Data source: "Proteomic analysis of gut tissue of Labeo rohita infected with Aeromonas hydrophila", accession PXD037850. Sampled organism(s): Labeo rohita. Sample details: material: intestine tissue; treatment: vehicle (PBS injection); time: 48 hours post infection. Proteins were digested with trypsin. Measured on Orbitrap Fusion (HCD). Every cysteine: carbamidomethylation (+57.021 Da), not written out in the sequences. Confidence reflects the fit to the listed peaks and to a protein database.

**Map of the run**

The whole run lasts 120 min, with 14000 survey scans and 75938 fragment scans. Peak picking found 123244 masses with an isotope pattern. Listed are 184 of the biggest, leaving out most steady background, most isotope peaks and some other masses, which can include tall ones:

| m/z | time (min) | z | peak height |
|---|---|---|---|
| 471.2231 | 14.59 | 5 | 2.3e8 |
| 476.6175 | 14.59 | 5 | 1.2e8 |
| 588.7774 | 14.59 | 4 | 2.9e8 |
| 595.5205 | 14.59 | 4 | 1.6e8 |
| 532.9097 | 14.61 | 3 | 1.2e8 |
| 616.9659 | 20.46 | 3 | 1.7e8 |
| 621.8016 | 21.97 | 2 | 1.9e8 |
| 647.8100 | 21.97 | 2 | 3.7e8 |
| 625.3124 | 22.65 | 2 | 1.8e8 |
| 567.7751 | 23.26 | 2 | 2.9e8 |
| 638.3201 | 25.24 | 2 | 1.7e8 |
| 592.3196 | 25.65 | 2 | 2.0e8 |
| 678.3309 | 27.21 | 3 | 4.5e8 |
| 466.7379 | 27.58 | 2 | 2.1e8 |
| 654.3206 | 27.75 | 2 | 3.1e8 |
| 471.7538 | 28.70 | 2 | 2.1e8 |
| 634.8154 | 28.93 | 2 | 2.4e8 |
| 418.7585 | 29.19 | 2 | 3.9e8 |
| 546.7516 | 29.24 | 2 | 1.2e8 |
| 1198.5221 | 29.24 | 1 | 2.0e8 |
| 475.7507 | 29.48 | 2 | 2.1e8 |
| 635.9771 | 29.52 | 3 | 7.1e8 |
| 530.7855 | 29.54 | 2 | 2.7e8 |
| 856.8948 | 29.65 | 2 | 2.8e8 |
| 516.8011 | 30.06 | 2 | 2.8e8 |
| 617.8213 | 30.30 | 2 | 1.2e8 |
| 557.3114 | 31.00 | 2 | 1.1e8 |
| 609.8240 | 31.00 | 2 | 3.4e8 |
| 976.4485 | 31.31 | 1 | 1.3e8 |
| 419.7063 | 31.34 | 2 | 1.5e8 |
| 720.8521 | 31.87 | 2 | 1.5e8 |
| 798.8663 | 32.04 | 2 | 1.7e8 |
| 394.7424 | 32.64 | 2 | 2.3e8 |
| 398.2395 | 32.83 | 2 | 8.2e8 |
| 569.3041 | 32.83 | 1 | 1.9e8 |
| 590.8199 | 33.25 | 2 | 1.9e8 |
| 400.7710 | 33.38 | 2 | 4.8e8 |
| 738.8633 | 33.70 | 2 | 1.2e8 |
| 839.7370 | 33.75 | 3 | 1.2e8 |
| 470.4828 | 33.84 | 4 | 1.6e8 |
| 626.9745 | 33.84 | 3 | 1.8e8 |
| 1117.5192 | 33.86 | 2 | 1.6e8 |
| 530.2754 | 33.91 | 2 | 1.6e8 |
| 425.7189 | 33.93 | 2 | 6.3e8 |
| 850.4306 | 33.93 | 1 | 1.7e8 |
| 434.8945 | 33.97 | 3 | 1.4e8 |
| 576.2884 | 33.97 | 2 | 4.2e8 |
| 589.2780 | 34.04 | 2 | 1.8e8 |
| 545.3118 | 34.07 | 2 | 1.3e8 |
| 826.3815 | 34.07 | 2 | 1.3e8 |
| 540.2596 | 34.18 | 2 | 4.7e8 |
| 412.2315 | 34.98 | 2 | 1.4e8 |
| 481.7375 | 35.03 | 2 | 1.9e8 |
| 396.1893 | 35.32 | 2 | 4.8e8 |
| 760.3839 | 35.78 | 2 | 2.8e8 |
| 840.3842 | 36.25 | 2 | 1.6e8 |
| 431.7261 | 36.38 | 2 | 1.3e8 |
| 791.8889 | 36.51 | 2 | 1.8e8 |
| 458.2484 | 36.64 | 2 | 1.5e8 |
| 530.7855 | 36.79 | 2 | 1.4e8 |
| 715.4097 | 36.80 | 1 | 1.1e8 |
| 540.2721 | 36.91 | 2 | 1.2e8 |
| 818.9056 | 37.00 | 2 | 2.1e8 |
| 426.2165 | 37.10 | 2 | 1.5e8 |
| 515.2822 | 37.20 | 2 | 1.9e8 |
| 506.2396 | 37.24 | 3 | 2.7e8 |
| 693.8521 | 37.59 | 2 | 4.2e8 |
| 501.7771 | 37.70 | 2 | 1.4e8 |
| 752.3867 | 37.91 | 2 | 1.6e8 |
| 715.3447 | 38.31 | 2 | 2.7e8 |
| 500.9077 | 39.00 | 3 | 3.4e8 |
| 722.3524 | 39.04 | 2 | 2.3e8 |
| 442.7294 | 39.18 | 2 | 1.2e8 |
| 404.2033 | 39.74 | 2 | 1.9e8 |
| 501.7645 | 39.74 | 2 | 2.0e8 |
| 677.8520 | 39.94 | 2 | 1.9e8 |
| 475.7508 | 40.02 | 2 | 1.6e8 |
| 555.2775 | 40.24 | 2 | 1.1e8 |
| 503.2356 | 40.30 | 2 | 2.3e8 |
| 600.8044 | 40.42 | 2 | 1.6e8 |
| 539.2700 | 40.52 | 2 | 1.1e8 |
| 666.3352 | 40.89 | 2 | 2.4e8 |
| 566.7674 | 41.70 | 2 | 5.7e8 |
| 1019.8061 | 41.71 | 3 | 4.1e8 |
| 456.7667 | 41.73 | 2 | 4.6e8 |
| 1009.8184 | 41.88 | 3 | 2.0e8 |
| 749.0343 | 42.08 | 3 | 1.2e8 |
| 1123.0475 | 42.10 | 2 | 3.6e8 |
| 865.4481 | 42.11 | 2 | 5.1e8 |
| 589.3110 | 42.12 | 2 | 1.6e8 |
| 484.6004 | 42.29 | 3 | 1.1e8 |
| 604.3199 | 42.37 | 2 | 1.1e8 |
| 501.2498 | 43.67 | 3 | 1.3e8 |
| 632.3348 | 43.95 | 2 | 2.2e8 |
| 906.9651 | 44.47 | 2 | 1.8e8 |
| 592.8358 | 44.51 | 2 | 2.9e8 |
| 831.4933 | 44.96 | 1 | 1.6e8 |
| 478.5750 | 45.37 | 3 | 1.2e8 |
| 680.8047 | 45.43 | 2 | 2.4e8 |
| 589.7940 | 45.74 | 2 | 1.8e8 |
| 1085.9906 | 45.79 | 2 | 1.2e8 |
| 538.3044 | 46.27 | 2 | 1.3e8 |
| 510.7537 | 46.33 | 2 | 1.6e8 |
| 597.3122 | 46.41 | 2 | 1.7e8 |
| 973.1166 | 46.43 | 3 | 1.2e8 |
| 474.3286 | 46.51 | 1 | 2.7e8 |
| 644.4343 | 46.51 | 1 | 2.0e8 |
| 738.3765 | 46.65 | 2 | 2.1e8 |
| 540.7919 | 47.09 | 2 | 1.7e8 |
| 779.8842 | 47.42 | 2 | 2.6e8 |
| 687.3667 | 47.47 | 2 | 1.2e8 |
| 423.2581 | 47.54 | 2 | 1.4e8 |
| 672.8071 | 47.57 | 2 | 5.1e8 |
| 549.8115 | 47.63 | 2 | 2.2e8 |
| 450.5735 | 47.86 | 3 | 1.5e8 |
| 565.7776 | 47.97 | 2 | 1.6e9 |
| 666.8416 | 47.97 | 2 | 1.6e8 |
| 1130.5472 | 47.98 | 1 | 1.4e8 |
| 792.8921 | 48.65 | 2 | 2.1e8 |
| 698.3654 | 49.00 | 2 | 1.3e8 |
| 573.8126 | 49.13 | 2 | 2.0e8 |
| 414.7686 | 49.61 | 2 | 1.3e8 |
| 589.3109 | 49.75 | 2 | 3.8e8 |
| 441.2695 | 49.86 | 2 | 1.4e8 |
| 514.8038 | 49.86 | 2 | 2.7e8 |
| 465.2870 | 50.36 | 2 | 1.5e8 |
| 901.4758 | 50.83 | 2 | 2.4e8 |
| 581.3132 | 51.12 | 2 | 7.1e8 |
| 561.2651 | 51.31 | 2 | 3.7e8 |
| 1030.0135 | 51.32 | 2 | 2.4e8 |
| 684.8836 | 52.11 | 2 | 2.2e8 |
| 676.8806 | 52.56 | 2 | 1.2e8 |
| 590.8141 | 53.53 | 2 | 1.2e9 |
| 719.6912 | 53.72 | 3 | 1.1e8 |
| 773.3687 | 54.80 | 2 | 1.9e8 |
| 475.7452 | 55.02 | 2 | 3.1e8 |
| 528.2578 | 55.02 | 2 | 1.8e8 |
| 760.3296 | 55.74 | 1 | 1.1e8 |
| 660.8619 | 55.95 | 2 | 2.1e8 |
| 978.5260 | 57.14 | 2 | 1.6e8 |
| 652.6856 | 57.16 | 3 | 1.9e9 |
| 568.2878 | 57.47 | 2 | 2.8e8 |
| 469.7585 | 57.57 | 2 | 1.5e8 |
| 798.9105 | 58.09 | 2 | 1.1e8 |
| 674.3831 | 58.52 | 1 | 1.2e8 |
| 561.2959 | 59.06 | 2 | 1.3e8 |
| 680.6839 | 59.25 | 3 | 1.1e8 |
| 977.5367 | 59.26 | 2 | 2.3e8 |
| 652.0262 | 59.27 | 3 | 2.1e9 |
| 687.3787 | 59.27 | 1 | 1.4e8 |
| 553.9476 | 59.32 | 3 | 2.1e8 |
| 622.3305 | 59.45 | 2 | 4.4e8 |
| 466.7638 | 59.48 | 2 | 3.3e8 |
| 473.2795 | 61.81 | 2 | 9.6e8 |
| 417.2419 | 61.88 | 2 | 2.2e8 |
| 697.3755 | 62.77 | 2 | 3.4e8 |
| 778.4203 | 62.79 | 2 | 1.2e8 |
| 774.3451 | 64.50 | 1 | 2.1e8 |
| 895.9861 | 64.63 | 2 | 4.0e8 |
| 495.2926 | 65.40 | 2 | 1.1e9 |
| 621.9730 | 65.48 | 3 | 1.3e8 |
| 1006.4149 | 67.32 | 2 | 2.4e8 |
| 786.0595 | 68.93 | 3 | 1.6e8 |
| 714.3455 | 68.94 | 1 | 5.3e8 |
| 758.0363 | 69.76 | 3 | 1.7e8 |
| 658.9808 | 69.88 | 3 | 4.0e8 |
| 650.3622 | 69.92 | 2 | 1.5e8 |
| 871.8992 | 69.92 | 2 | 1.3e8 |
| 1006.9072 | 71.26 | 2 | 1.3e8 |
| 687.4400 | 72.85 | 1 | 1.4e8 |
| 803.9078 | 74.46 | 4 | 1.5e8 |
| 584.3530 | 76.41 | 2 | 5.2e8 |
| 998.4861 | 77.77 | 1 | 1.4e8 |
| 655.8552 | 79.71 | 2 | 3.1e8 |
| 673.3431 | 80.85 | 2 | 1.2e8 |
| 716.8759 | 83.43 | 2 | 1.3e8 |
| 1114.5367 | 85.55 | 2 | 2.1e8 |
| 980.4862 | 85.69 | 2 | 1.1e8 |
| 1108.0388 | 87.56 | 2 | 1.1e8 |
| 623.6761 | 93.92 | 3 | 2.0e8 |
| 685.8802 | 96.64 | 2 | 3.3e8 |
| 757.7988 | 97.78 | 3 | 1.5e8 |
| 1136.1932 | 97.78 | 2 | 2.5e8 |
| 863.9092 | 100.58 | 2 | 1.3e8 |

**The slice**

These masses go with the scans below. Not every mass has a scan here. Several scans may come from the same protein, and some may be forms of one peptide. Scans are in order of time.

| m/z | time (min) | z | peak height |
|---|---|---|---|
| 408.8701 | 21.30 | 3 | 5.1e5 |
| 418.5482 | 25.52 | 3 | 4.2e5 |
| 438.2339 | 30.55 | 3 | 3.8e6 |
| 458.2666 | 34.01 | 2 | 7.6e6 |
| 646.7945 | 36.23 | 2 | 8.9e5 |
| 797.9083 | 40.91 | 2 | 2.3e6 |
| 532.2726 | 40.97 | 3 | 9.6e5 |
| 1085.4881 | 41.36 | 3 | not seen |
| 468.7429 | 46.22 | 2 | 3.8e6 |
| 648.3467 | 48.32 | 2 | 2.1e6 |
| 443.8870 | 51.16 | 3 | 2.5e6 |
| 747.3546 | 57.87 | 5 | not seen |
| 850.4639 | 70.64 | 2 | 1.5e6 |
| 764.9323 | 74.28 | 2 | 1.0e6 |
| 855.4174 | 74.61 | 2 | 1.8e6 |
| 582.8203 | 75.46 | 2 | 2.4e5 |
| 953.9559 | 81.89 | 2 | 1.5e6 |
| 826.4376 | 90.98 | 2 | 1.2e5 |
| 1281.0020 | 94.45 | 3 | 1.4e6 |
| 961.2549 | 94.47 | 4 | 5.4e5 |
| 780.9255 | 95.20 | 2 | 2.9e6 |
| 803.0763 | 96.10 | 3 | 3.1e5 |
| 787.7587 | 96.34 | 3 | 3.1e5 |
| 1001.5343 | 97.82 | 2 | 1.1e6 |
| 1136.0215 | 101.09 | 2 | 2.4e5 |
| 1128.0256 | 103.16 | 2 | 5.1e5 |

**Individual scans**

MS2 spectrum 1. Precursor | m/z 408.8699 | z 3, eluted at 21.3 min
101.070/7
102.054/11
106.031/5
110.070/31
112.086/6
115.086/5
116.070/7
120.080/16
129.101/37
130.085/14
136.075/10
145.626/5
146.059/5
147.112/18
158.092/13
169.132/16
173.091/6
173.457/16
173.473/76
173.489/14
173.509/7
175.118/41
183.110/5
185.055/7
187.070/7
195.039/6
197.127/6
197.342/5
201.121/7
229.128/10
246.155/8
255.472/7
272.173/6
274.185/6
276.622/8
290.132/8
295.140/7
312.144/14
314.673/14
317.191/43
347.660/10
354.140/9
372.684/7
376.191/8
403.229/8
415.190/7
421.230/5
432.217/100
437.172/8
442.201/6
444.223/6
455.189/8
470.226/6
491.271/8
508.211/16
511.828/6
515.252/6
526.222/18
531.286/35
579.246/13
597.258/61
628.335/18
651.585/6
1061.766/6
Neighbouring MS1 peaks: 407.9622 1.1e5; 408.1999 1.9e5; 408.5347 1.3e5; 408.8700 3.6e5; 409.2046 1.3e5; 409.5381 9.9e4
Peak annotations: {"y1 +R": 175.118, "y2 +A": 246.155, "y3 +A": 317.191, "y4 +D": 432.217, "y5 +V": 531.286, "y6 +P": 628.335, "y6 2+": 314.673, "b3 +TDH": 354.140, "b4 +T": 455.189, "b5 +A": 526.222, "b6 +A": 597.258, "b7 2+ +P": 347.660, "y1-NH3": 158.092, "y2-NH3": 229.128, "y4-NH3": 415.190, "b4-H2O": 437.172, "b5-H2O": 508.211, "b6-H2O": 579.246, "int. PV-CO": 169.132, "int. TA": 173.091, "int. DA": 187.070, "int. PV": 197.127, "imm(H)": 110.070, "imm(R-NH3)": 112.086}
Suggested sequence: TDHTAAPVDAAR (high, 99%)

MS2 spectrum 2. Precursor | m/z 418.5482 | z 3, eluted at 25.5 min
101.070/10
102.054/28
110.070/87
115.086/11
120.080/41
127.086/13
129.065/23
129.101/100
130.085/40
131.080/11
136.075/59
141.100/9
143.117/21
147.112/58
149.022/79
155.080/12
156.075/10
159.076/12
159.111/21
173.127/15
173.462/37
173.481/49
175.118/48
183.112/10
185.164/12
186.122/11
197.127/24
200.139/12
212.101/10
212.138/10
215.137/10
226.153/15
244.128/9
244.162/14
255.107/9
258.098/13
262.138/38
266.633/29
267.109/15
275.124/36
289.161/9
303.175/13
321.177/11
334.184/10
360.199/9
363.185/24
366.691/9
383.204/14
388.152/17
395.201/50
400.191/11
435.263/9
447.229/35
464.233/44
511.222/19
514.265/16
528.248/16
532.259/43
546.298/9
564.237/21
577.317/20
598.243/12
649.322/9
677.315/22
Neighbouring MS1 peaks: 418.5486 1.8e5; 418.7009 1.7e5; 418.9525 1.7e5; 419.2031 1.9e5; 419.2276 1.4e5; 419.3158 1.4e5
Peak annotations: {"y1 +K": 147.112, "y2 +D": 262.138, "y3 +T": 363.185, "y4 +T": 464.233, "y5 +I": 577.317, "y5 2+": 289.161, "b2 +HH": 275.124, "b5 +MTG": 564.237, "b6 +L": 677.315, "y1-H2O": 129.101, "y1-NH3": 130.085, "y2-H2O": 244.128, "b3-H2O": 388.152, "a6": 649.322, "imm(H)": 110.070}
Suggested sequence: HHMTGLITTDK (high, 99%)

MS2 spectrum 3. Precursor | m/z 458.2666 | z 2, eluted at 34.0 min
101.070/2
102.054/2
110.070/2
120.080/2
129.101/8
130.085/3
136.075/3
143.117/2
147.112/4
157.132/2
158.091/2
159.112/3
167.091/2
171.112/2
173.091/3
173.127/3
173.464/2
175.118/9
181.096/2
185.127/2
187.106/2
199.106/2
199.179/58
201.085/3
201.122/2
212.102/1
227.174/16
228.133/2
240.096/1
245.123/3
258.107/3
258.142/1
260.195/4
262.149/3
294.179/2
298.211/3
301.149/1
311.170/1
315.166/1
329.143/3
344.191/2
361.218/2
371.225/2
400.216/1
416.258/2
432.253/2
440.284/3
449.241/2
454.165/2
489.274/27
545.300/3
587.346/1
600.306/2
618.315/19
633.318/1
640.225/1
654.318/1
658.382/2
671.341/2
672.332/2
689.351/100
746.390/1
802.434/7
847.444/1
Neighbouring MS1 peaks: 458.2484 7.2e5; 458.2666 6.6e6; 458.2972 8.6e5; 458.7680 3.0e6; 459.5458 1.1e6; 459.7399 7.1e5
Peak annotations: {"y1 +R": 175.118, "y2 +S": 262.149, "y3 +V": 361.218, "y4 +A": 432.253, "y5 +G": 489.274, "y6 +E": 618.315, "y7 +A": 689.351, "y8 +I": 802.434, "b2 +LI": 227.174, "b3 +A": 298.211, "y1-NH3": 158.091, "y2-NH3": 245.123, "y3-NH3": 344.191, "y6-H2O": 600.306, "y6-NH3 2+": 301.149, "y7-H2O": 671.341, "y7-NH3": 672.332, "a2": 199.179, "int. AV-CO": 143.117, "int. IA-CO": 157.132, "int. VS-CO": 159.112, "int. AV": 171.112, "int. AE-CO": 173.091, "int. IA": 185.127, "int. VS": 187.106, "int. AE": 201.085, "int. GAV": 228.133, "int. AEG-H2O": 240.096, "int. AEG": 258.107, "int. AVS": 258.142, "int. GAVS": 315.166, "int. AEGA": 329.143, "imm(E)": 102.054}
Suggested sequence: LIAEGAVSR (high, 99%)

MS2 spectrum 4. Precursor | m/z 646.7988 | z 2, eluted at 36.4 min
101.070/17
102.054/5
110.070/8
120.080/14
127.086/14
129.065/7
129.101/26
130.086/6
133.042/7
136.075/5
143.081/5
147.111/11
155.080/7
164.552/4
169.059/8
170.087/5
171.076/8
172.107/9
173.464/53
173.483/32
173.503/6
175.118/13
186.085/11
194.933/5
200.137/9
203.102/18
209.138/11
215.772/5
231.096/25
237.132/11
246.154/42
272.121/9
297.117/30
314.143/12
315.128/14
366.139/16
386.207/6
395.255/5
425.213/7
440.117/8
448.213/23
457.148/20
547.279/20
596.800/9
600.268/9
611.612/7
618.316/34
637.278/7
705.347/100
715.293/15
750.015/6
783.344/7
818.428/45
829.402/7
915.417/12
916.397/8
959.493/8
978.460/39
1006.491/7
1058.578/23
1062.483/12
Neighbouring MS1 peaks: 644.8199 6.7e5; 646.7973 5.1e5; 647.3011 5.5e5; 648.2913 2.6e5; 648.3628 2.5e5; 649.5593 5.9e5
Peak annotations: {"y1 +R": 175.118, "y2 +A": 246.154, "y4 +SD": 448.213, "y5 +V": 547.279, "y6 +A": 618.316, "y7 +S": 705.347, "y8 +L": 818.428, "y9 +C": 978.460, "b3 +EGQ": 315.128, "b2-H2O": 169.059, "b3-H2O": 297.117, "b4-H2O": 457.148, "a1": 102.054, "int. GQ": 186.085, "imm(Q)": 101.070, "imm(C(cam))": 133.042}
Suggested sequence: EGQCLSAVSDAR (high, 99%)

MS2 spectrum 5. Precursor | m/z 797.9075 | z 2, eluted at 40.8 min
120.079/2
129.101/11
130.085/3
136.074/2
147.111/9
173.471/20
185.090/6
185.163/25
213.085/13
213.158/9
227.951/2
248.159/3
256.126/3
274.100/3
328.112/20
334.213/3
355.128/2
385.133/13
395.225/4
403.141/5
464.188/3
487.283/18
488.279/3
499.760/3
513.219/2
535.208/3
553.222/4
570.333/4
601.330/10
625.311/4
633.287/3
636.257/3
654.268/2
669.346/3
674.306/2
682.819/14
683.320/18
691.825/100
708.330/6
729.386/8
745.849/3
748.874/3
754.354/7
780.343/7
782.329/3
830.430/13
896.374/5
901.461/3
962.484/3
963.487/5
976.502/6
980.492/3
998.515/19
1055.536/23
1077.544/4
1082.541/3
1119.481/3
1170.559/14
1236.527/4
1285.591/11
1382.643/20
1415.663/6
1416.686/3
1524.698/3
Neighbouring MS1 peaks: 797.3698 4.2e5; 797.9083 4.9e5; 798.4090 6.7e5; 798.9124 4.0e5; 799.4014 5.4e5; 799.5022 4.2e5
Peak annotations: {"y1 +K": 147.111, "y5": 487.283, "y6 +N": 601.330, "y7 +Q": 729.386, "y8 +T": 830.430, "y9 +A": 901.461, "y10 +P": 998.515, "y10 2+": 499.760, "y11 +G": 1055.536, "y12 +D": 1170.559, "y13 +D": 1285.591, "y14 +P": 1382.643, "y14 2+": 691.825, "b2 +VI": 213.158, "y1-H2O": 129.101, "y1-NH3": 130.085, "y10-H2O": 980.492, "y14-H2O 2+": 682.819, "y14-NH3 2+": 683.320, "a2": 185.163, "int. PS": 185.090, "int. PD": 213.085, "int. PDD": 328.112, "int. PDDG": 385.133, "int. PDDGPA": 553.222}
Suggested sequence: VIPDDGPATQNPSGVK (high, 99%)

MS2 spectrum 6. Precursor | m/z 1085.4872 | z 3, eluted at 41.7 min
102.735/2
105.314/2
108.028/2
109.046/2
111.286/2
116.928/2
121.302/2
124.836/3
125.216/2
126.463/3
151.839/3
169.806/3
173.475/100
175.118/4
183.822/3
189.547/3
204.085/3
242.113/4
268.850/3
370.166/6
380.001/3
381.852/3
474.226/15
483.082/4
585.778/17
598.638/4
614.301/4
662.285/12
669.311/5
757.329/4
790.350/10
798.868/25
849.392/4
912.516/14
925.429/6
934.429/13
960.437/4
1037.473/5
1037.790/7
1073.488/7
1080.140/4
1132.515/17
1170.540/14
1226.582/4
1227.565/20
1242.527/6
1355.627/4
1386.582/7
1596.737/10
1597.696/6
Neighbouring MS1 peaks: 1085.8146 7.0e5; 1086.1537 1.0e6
Peak annotations: {"y1 +R": 175.118, "y12 2+": 614.301, "y23 2+": 1132.515, "y25 2+ +MG": 1226.582, "b14": 1355.627, "b17 +SGP": 1596.737}
Suggested sequence: GETGQCGLMGLPGPSGPVGDCGPPGRCGAKGDR (low, 45%)

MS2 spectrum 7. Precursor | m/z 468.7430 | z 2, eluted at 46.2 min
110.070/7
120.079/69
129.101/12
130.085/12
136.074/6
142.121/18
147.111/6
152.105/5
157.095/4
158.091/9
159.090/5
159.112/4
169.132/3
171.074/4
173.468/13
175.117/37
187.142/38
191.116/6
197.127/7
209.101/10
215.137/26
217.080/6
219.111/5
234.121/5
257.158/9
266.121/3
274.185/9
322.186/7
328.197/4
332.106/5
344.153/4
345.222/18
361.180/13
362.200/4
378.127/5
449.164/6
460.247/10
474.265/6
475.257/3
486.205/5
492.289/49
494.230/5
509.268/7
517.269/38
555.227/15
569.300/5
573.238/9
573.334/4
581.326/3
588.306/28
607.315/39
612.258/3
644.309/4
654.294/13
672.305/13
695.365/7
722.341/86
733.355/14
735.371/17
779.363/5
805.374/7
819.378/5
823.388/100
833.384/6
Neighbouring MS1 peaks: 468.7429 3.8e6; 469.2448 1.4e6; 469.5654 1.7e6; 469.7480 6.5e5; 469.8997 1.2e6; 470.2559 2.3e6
Peak annotations: {"y1 +R": 175.117, "y2 +V": 274.185, "y3 +A": 345.222, "y4 +F": 492.289, "y5 +D": 607.315, "y6 +D": 722.341, "y7 +T": 823.388, "b2 +IT": 215.137, "y1-NH3": 158.091, "y2-NH3": 257.158, "y3-NH3": 328.197, "y7-H2O": 805.374, "b2-H2O": 197.127, "a2": 187.142, "int. FA-CO": 191.116, "int. TD": 217.080, "int. FA": 219.111, "int. TDD": 332.106, "int. DDF": 378.127, "int. DDFA": 449.164, "imm(F)": 120.079}
Suggested sequence: ITDDFAVR (high, 99%)

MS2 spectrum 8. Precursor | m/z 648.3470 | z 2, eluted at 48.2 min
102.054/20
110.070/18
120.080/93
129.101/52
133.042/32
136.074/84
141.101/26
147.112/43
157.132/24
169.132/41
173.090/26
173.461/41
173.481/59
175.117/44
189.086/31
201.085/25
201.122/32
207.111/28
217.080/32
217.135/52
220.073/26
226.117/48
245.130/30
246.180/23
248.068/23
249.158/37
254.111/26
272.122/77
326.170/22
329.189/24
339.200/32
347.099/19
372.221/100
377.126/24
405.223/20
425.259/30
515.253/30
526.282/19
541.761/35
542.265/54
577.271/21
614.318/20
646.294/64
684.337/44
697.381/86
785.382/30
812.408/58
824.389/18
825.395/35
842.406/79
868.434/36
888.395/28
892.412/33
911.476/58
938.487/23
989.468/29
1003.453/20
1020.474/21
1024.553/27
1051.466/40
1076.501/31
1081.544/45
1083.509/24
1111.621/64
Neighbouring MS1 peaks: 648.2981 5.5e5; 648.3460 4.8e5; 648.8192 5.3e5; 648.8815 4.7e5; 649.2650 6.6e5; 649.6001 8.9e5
Peak annotations: {"y1 +K": 147.112, "y3 +PQ": 372.221, "y6 +PVE": 697.381, "y7 +D": 812.408, "y8 +V": 911.476, "y9 +I": 1024.553, "b2 +EA": 201.085, "b3 +A": 272.122, "y1-H2O": 129.101, "b3-H2O": 254.111, "a1": 102.054, "a2": 173.090, "int. PVE": 326.170}
Suggested sequence: EAAIVDPVEPQK (high, 99%)
Looks chimeric with: CSFCGEESFGTGSDHIR [z=3] - y1 175.117, b2 248.068, y3 425.259, y6 684.337, y7 785.382, y8 842.406, y9 989.468, y10 1076.501

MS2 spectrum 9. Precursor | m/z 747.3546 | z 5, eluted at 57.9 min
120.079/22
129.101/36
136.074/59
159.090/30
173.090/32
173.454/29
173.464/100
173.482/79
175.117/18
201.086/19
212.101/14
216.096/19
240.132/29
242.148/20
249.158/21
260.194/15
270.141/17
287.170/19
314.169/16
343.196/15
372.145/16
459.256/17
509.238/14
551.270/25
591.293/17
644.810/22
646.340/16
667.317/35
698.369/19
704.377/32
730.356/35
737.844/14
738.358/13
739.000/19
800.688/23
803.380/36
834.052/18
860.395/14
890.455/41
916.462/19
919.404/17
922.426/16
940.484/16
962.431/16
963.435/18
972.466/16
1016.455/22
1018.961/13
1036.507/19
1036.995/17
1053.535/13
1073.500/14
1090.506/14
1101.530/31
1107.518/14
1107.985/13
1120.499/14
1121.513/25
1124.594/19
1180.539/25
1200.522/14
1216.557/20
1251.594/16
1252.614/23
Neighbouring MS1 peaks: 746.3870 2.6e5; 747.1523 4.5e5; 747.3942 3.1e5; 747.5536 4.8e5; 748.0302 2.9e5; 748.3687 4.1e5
Peak annotations: no assignments
Suggested sequence: not identified

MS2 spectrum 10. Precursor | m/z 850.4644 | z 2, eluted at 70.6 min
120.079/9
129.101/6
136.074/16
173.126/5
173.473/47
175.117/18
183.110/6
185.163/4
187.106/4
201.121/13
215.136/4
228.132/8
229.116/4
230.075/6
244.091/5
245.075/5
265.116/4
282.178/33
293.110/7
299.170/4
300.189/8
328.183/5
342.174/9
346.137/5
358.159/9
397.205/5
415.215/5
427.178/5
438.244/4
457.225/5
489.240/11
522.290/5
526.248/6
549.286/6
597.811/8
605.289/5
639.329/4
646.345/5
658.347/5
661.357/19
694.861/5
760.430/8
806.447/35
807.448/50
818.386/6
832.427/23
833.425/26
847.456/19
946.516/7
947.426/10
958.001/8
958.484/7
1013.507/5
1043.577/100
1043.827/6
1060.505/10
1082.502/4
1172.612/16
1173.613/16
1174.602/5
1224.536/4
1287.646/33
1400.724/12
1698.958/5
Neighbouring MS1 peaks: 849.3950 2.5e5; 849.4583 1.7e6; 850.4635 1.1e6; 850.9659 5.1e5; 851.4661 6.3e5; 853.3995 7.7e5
Peak annotations: {"y1 +R": 175.117, "y6": 661.357, "y7 +V": 760.430, "y8 +S": 847.456, "y9 +V": 946.516, "y10 +P": 1043.577, "y10 2+": 522.290, "y11 +E": 1172.612, "y12 +D": 1287.646, "y13 +L": 1400.724, "b2 +LS": 201.121, "b3 +V": 300.189, "b2-H2O": 183.110, "b3-H2O": 282.178, "b6-H2O": 639.329, "a2": 173.126, "int. SV": 187.106, "int. VQ": 228.132, "int. LD": 229.116, "int. DE": 245.075, "int. AVQ": 299.170, "int. VLD": 328.183, "int. LDE": 358.159, "int. SVLD": 415.215, "int. VLDE": 457.225, "y11 13C": 1173.613}
Suggested sequence: LSVLDEPVSVSTAVQR (high, 99%)

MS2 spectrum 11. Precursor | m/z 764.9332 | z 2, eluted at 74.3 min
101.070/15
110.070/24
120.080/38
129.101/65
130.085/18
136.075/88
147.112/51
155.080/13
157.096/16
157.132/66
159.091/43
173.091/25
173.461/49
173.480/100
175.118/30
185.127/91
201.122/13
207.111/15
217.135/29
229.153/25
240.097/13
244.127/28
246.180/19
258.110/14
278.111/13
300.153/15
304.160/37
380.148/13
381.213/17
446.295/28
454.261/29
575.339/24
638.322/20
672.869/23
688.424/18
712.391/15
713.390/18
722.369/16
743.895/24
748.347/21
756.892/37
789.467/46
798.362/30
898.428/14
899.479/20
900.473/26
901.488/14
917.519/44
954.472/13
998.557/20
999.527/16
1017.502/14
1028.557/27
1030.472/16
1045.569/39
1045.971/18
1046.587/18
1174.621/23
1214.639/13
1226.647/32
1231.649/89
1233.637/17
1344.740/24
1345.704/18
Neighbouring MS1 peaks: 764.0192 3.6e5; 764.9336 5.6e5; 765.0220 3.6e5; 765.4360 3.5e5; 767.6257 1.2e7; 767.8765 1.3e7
Peak annotations: {"y1 +K": 147.112, "y2 +V": 246.180, "y4 +SL": 446.295, "y5 +E": 575.339, "y6 +L": 688.424, "y7 +T": 789.467, "y8 +Q": 917.519, "y9 +Q": 1045.569, "y10 +E": 1174.621, "y11 +G": 1231.649, "y12 +L": 1344.740, "y12 2+": 672.869, "b2 +LA": 185.127, "y1-H2O": 129.101, "y1-NH3": 130.085, "y2-NH3": 229.153, "y9-NH3": 1028.557, "y11-NH3": 1214.639, "b7-H2O": 722.369, "a2": 157.132, "int. LGE": 300.153, "imm(Q)": 101.070}
Suggested sequence: LALGEQQTLESLVK (high, 99%)

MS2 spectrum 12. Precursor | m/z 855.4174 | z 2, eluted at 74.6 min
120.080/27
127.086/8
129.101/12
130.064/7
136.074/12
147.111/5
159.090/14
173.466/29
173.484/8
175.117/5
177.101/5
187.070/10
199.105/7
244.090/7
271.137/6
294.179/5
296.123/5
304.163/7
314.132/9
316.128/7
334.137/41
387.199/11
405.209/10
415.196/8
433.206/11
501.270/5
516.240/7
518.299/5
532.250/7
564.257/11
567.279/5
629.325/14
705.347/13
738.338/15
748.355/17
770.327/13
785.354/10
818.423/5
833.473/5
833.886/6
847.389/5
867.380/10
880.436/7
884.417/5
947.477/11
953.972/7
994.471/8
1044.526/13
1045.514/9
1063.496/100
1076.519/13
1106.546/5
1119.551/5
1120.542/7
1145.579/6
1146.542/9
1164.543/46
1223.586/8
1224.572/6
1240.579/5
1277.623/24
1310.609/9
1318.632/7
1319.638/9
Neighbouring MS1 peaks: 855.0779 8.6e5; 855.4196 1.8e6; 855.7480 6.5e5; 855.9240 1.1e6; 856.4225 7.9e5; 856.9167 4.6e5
Peak annotations: {"y1 +K": 147.111, "y2 +F": 294.179, "y5 +TGD": 567.279, "y7 +GN": 738.338, "y8 +E": 867.380, "y10 +PV": 1063.496, "y10 2+": 532.250, "y11 +T": 1164.543, "y12 +L": 1277.623, "b2 +EG": 187.070, "b3 +F": 334.137, "b4 +V": 433.206, "y1-H2O": 129.101, "y11-H2O": 1146.542, "b3-H2O": 316.128, "b4-H2O": 415.196, "b6-H2O": 629.325, "a4": 405.209, "int. TP": 199.105, "int. GFV": 304.163, "imm(F)": 120.080}
Suggested sequence: EGFVLTPVEGNTGDFK (fairly high, 90%)
Looks chimeric with: AHDGGIYAVSWSPDSTQLISASGDK [z=3] - y6 564.257, b8 785.354, b9 884.417, y13 1318.632

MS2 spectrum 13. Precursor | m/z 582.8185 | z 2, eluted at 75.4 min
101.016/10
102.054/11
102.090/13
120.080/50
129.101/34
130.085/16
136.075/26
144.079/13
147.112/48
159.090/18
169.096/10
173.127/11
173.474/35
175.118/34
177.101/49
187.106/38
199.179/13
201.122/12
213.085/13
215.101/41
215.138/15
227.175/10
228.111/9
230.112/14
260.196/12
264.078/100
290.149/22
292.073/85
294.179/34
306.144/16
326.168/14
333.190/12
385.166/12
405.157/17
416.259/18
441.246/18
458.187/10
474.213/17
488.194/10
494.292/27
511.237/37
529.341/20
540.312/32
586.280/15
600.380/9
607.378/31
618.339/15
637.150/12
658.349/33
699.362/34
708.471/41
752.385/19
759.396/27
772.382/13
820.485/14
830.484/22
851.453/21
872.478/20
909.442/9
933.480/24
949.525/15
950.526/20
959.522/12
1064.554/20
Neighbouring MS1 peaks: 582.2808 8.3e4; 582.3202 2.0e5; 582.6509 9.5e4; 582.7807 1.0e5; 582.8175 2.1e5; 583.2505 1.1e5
Peak annotations: {"y1 +R": 175.118, "y6": 752.385, "y7 +V": 851.453, "y8 +V": 950.526, "b2 +DV": 215.101, "a2": 187.106, "imm(Y)": 136.075}
Suggested sequence: DVVVDLVSYR (fairly high, 90%)

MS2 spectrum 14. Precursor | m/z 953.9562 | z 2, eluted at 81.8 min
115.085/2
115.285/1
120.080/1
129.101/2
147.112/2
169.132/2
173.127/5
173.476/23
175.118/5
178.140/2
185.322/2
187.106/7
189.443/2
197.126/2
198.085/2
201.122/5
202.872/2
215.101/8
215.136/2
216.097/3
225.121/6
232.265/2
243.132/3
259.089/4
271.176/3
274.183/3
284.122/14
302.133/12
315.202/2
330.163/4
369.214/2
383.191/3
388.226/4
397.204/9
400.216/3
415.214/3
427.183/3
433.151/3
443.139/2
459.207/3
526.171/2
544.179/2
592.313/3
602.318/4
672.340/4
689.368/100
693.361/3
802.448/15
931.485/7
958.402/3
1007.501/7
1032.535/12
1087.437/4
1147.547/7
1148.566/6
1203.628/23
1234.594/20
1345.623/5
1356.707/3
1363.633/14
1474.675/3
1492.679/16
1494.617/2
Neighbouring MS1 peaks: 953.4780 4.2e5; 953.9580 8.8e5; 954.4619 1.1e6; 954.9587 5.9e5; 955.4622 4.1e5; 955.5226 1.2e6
Peak annotations: {"y1 +R": 175.118, "y2 +V": 274.183, "y3 +N": 388.226, "y5 +GF": 592.313, "y6 +P": 689.368, "y7 +I": 802.448, "y8 +E": 931.485, "y9 +T": 1032.535, "y11 +SD": 1234.594, "y12 +E": 1363.633, "y13 +E": 1492.679, "b2 +DV": 215.101, "b3 +S": 302.133, "b4 +I": 415.214, "y6-NH3": 672.340, "y12-H2O": 1345.623, "y13-H2O": 1474.675, "b3-H2O": 284.122, "b4-H2O": 397.204, "b10-H2O": 1087.437, "a2": 187.106, "int. SI-CO": 173.127, "int. SI": 201.122, "int. IE-CO": 215.136, "int. IE-H2O": 225.121, "int. IE": 243.132, "int. EE": 259.089, "int. SIE": 330.163, "int. ESDT": 433.151, "int. SIEE": 459.207, "imm(F)": 120.080}
Suggested sequence: DVSIEESDTEIPGFNVR (high, 99%)

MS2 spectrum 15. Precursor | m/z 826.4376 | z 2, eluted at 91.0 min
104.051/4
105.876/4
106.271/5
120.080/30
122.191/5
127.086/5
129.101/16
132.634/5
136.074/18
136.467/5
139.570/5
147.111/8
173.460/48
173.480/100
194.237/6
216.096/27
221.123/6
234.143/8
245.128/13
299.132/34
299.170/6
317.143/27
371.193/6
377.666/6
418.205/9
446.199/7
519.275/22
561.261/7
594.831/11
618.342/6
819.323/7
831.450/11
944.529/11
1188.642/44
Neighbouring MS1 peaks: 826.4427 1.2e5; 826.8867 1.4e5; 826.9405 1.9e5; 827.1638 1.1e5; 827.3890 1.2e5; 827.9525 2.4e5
Peak annotations: {"y1 +K": 147.111, "y2 +S": 234.143, "y5 +N(deam)GI": 519.275, "y6 +V": 618.342, "y8 +NV": 831.450, "y9 +L": 944.529, "y11 +PF": 1188.642, "y11 2+": 594.831, "b2 +TN": 216.096, "b3 +T": 317.143, "b5 +FP": 561.261, "y1-H2O": 129.101, "b3-H2O": 299.132, "b4-H2O": 446.199, "int. FP": 245.128, "imm(F)": 120.080}
Suggested sequence: TNTFPFLNVVN(deam)GISK (fairly high, 90%)

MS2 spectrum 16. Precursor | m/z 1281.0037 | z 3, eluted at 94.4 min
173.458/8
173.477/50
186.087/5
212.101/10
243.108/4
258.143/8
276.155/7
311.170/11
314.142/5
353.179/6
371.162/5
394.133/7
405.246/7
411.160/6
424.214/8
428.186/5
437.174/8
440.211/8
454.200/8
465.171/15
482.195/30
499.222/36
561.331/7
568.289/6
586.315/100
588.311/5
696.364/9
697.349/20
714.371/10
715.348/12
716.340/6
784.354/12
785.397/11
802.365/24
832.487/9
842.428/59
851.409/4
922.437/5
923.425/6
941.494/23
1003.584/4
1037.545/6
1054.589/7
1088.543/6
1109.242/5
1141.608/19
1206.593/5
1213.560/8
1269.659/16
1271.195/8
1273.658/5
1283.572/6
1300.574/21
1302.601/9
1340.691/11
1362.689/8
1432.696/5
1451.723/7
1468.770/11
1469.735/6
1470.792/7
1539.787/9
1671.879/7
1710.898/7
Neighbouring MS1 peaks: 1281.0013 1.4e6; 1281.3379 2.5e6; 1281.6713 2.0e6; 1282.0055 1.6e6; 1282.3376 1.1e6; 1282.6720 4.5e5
Peak annotations: {"y2 +EK": 276.155, "y5 +PNV": 586.315, "y6 +Q": 714.371, "y7 +A": 785.397, "y8 +G": 842.428, "y9 +V": 941.494, "y10 +L": 1054.589, "y11 +S": 1141.608, "y12 +Q": 1269.659, "y13 +A": 1340.691, "y14 +Q": 1468.770, "y15 +A": 1539.787, "y26 2+": 1271.195, "y34 2+": 1671.879, "b2 +NA": 186.087, "b4 +NA": 371.162, "b5 +G": 428.186, "b6 +A": 499.222, "b10": 851.409, "b11 +A": 922.437, "b13 +YQ": 1213.560, "b14 +S": 1300.574, "y2-H2O": 258.143, "y6-H2O": 696.364, "y6-NH3": 697.349, "y10-NH3": 1037.545, "y14-NH3": 1451.723, "b5-NH3": 411.160, "b6-NH3": 482.195, "b14-NH3": 1283.572, "int. PN": 212.101, "int. NAG": 243.108, "int. PNV": 311.170, "int. ANAG": 314.142, "int. PPGT": 353.179, "int. PPPI": 405.246, "int. PPGTA": 424.214, "int. PNVE": 440.211, "int. PPPIGV": 561.331}
Suggested sequence: NANAGAPPGTAYQSPPPIGVSLAGLAQAQSLVGAQPNVEK (fairly high, 90%)

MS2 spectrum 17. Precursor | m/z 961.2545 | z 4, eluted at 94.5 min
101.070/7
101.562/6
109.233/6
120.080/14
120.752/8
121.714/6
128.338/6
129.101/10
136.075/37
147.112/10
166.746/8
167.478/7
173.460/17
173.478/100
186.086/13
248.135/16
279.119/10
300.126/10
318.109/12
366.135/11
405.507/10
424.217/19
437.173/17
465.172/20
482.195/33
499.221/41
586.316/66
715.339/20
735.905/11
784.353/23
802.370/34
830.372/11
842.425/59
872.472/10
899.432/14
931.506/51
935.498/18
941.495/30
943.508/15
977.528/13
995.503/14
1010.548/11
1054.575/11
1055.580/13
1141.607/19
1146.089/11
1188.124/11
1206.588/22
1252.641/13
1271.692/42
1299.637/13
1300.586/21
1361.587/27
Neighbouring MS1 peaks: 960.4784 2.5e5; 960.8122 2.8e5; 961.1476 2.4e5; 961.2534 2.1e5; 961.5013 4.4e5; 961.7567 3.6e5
Peak annotations: {"y1 +K": 147.112, "y5": 586.316, "y8 +GAQ": 842.425, "y9 +V": 941.495, "y10 +L": 1054.575, "y11 +S": 1141.607, "b2 +NA": 186.086, "b3 +N": 300.126, "b6 +AGA": 499.221, "b14": 1300.586, "y1-H2O": 129.101, "y12-NH3": 1252.641, "b6-NH3": 482.195, "int. PPGTA": 424.217, "imm(Q)": 101.070, "imm(Y)": 136.075, "y10 13C": 1055.580}
Suggested sequence: NANAGAPPGTAYQSPPPIGVSLAGLAQAQSLVGAQPNVEK as its M+1 isotope (fairly high, 90%)

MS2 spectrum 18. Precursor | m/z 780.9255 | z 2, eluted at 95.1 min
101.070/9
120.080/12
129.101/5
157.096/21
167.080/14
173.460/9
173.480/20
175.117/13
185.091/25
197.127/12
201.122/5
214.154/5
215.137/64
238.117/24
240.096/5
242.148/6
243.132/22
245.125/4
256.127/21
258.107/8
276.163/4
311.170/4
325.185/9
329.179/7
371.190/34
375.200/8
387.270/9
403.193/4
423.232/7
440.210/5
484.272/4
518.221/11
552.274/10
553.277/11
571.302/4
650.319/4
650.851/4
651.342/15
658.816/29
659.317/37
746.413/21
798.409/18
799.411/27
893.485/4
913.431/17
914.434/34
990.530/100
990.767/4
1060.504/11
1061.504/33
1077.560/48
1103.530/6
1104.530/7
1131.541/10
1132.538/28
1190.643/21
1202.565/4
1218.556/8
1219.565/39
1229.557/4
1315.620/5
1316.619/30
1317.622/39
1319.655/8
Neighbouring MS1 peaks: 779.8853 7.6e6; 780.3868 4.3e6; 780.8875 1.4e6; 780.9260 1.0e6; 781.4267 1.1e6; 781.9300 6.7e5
Peak annotations: {"y1 +R": 175.117, "y3 +LV": 387.270, "y6 +PFD": 746.413, "y7 +F": 893.485, "y8 +P": 990.530, "y9 +S": 1077.560, "y10 +L": 1190.643, "b2 +IE": 243.132, "b3 +Q": 371.190, "b4 +L": 484.272, "b5 +S": 571.302, "y11-H2O 2+": 650.851, "a2": 215.137, "int. QLS-H2O": 311.170, "int. QLS": 329.179, "imm(Q)": 101.070, "imm(F)": 120.080}
Suggested sequence: IEQLSPFPFDLVR (high, 99%)
Looks chimeric with: EIPSAFDFVEFTR [z=2] - y2 276.163, y3 423.232, y4 552.274, y5 651.342, y6 798.409, y7 913.431, y8 1060.504, y9 1131.541, y11 1315.620

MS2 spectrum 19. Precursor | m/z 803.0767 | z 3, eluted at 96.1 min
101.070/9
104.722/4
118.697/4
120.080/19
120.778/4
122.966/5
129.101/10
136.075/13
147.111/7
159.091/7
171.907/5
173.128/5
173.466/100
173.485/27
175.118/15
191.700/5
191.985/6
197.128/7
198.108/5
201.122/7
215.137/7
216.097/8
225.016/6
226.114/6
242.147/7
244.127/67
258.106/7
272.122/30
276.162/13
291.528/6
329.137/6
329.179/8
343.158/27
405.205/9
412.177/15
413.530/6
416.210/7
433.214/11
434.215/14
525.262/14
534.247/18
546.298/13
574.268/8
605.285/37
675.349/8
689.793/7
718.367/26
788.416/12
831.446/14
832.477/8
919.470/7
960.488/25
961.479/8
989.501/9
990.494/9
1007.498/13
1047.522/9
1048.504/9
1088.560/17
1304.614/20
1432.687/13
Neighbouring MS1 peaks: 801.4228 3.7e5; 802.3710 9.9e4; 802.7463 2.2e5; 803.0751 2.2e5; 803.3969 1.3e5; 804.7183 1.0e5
Peak annotations: {"y1 +R": 175.118, "y4 +GSN": 433.214, "y5 +L": 546.298, "y6 +E": 675.349, "y7 +L": 788.416, "y8 +M": 919.470, "y9 +Q": 1047.522, "y17 2+": 960.488, "b2 +IT": 215.137, "y13-NH3": 1432.687, "b2-H2O": 197.128, "imm(Q)": 101.070}
Suggested sequence: ITSIANLDQMASLQMLELGSNR as its M+2 isotope (low, 60%); else ITSIAN(deam)LDQMASLQMLELGSNR as its M+1 isotope (very low, 20%); else ITSIANLDQ(deam)MASLQMLELGSNR as its M+1 isotope (very low, 5%)
The 1 Da shift has two readings: isotope or deamidation.

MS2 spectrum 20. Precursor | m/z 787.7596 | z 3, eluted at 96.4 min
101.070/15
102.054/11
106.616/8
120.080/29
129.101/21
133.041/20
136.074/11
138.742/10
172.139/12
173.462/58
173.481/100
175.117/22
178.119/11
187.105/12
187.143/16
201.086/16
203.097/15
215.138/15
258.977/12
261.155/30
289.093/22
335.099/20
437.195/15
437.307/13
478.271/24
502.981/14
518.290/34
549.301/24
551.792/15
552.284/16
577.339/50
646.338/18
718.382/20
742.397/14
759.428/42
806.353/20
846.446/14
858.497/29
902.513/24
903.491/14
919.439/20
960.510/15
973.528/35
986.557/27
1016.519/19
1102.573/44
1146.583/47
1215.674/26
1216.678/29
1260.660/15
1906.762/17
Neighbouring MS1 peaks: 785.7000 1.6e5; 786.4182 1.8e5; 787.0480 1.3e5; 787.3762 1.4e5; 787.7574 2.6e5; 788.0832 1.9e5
Peak annotations: {"y2 +NK": 261.155, "y5 +SGL": 518.290, "y6 +Q": 646.338, "y7 +L": 759.428, "y8 +V": 858.497, "y9 +Q": 986.557, "y10 +C": 1146.583, "b4": 478.271, "b5 +V": 577.339, "b8 +PDL": 902.513, "b9 +A": 973.528, "b10 +E": 1102.573, "b10 2+": 551.792, "b11 +L": 1215.674, "y1-H2O": 129.101, "y7-NH3": 742.397, "imm(Q)": 101.070, "imm(E)": 102.054, "imm(C(cam))": 133.041, "b11 13C": 1216.678}
Suggested sequence: VQLHVPDLAELCQVLQSGLNK (high, 99%)

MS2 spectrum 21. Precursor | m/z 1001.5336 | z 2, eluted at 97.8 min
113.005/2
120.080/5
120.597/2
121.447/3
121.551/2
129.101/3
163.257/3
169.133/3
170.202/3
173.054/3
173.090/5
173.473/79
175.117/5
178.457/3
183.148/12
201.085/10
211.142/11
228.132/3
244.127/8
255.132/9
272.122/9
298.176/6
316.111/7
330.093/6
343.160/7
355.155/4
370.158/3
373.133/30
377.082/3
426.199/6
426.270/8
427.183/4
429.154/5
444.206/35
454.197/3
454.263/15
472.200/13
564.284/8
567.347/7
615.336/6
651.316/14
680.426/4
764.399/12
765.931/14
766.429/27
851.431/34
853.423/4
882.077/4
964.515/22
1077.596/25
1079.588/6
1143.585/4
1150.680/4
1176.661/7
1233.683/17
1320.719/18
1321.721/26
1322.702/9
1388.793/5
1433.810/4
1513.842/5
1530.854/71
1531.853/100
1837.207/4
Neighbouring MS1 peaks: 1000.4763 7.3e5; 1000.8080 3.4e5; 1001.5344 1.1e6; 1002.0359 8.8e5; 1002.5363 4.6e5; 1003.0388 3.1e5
Peak annotations: {"y1 +R": 175.117, "y5": 564.284, "y6 +S": 651.316, "y7 +L": 764.399, "y8 +S": 851.431, "y9 +L": 964.515, "y10 +L": 1077.596, "y11 +V": 1176.661, "y12 +G": 1233.683, "y13 +S": 1320.719, "y14 +L": 1433.810, "y15 +P": 1530.854, "y15 2+": 765.931, "b2 +AE": 201.085, "b3 +D": 316.111, "b4 +G": 373.133, "b5 +V": 472.200, "a2": 173.090, "a5": 444.206, "int. DG": 173.054, "int. PL-CO": 183.148, "int. PL": 211.142, "int. SGV": 244.127, "int. DGV": 272.122, "int. PLS": 298.176, "int. PLSGV": 454.263, "int. PLSGVL": 567.347, "imm(F)": 120.080, "y13 13C": 1321.721, "y15 13C": 1531.853}
Suggested sequence: AEDGVPLSGVLLSLSGANFR (high, 99%)

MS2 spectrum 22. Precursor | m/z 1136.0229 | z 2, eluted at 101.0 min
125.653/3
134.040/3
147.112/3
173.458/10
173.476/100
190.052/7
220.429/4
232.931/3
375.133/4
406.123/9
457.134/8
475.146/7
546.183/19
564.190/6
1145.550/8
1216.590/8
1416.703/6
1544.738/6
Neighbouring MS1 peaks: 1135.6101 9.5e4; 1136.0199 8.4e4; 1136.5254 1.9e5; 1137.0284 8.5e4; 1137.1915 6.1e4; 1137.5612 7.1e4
Peak annotations: {"y1 +K": 147.112, "y11": 1145.550, "y12 +A": 1216.590, "y14 +SL": 1416.703, "b1 +(ac)-M(ox)": 190.052, "b3 +ES": 406.123, "b5 +SA": 564.190, "b4-H2O": 475.146, "b5-H2O": 546.183}
Suggested sequence: (ac)-M(ox)ESSAYGASLAGGAFDFGSFIK (fairly high, 90%)

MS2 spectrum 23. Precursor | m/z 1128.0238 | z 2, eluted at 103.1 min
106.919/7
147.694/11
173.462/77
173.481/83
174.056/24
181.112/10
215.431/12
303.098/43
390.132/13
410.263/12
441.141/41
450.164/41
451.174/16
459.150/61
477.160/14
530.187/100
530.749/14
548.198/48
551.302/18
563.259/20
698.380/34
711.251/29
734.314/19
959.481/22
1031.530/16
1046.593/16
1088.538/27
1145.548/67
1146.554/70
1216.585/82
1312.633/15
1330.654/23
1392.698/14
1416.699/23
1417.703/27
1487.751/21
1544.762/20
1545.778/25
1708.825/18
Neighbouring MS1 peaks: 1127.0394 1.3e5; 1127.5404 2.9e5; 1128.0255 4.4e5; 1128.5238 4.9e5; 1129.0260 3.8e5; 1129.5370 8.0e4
Compared with scan 22, this peptide measures about 16.00 Da lighter. Shared peaks include scan 22's y11, y12 and y14. Moved by the same mass: scan 22's b1 to 174.056, b3 to 390.132, b5 to 548.198.
Peak annotations: {"y6": 698.380, "y9 +AFD": 1031.530, "y10 +G": 1088.538, "y11 +G": 1145.548, "y12 +A": 1216.585, "y14 +SL": 1416.699, "y15 +A": 1487.751, "y16 +G": 1544.762, "b1 +(ac)-M": 174.056, "b2 +E": 303.098, "b3 +S": 390.132, "b4 +S": 477.160, "b5 +A": 548.198, "b6 +Y": 711.251, "y13-NH3": 1312.633, "b4-H2O": 459.150, "b5-H2O": 530.187, "y11 13C": 1146.554, "y14 13C": 1417.703, "y16 13C": 1545.778}
Suggested sequence: (ac)-MESSAYGASLAGGAFDFGSFIK (high, 99%)

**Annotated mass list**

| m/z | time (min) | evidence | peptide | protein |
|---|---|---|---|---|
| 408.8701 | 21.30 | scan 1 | TDHTAAPVDAAR | Synaptogyrin (A0A498M0K0) |
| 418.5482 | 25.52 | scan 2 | HHMTGLITTDK | Nodal modulator 1 (A0ABQ8MM04) |
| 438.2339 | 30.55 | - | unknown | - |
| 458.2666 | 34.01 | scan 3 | LIAEGAVSR | 2-oxoglutarate dehydrogenase complex component E1 (A0A498MHP7) |
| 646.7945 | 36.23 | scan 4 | EGQCLSAVSDAR | Glutathione hydrolase 5 proenzyme (A0ABQ8M9M7) |
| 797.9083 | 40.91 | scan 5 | VIPDDGPATQNPSGVK | 2-oxoglutarate dehydrogenase complex component E1 (A0A498MHP7) |
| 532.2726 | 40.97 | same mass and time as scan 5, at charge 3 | VIPDDGPATQNPSGVK | 2-oxoglutarate dehydrogenase complex component E1 (A0A498MHP7) |
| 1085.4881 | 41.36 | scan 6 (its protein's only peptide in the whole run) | GETGQCGLMGLPGPSGPVGDCGPPGRCGAKGDR (only a guess) | Collagen alpha-4(IV) chain-like protein (A0A498MCQ7), if the peptide is right (rests on one peptide) |
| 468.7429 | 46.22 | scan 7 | ITDDFAVR | 2-oxoglutarate dehydrogenase complex component E1 (A0A498MHP7) |
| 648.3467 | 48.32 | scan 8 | EAAIVDPVEPQK | Hydroxyacylglutathione hydrolase, mitochondrial (A0A498MFI3) |
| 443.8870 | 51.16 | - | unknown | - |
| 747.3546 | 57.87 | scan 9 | unknown | - |
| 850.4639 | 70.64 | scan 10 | LSVLDEPVSVSTAVQR | NIF3-like protein 1 (A0A498N151) |
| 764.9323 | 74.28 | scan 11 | LALGEQQTLESLVK | NIF3-like protein 1 (A0A498N151) |
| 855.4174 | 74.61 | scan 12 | EGFVLTPVEGNTGDFK | Nodal modulator 1 (A0ABQ8MM04) |
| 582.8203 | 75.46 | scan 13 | DVVVDLVSYR | a variant or close relative of 2-oxoglutarate dehydrogenase complex component E1 (A0A498MHP7) |
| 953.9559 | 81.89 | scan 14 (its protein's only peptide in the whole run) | DVSIEESDTEIPGFNVR | carbonic anhydrase (A0A498M2C6) (rests on one peptide) |
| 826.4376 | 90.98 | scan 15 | TNTFPFLNVVN(deam)GISK | Glutathione hydrolase 5 proenzyme (A0ABQ8M9M7) |
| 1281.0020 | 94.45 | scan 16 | NANAGAPPGTAYQSPPPIGVSLAGLAQAQSLVGAQPNVEK | 2-oxoglutarate dehydrogenase complex component E1 (A0A498MHP7) |
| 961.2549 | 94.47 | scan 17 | NANAGAPPGTAYQSPPPIGVSLAGLAQAQSLVGAQPNVEK as its M+1 isotope | 2-oxoglutarate dehydrogenase complex component E1 (A0A498MHP7) |
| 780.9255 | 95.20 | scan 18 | IEQLSPFPFDLVR | 2-oxoglutarate dehydrogenase complex component E1 (A0A498MHP7) |
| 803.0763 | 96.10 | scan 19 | ITSIANLDQMASLQMLELGSNR as its M+2 isotope (uncertain) | Glycerol kinase 5 (A0A498NAP2) |
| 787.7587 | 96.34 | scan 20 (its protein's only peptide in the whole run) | VQLHVPDLAELCQVLQSGLNK | DUF1907 domain-containing protein (A0ABQ8MN97) (rests on one peptide) |
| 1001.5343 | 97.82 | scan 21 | AEDGVPLSGVLLSLSGANFR | Nodal modulator 1 (A0ABQ8MM04) |
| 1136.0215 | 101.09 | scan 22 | (ac)-M(ox)ESSAYGASLAGGAFDFGSFIK | Synaptogyrin (A0A498M0K0) |
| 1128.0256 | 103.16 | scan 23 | (ac)-MESSAYGASLAGGAFDFGSFIK | Synaptogyrin (A0A498M0K0) |

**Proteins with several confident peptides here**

- Scans 1, 22 and 23: 2 peptides of Synaptogyrin (ROHU_028886, A0A498M0K0). These scans cover residues 1-22 and 133-144 of its 221 residues.
- Scans 2, 12 and 21: 3 peptides of Nodal modulator 1 (H4Q32_011922, A0ABQ8MM04). These scans cover residues 658-668, 842-857 and 870-889 of its 1208 residues.
- Scans 3, 5, 7, 13, 16, 17 and 18: 6 peptides of 2-oxoglutarate dehydrogenase complex component E1 (ROHU_024690, A0A498MHP7) or of its close relatives.
- Scans 4 and 15: 2 peptides of Glutathione hydrolase 5 proenzyme (H4Q32_022065, A0ABQ8M9M7). These scans cover residues 500-526 of its 534 residues.
- Scans 10 and 11: 2 peptides of NIF3-like protein 1 (ROHU_006714, A0A498N151). These scans cover residues 460-475 and 487-500 of its 584 residues.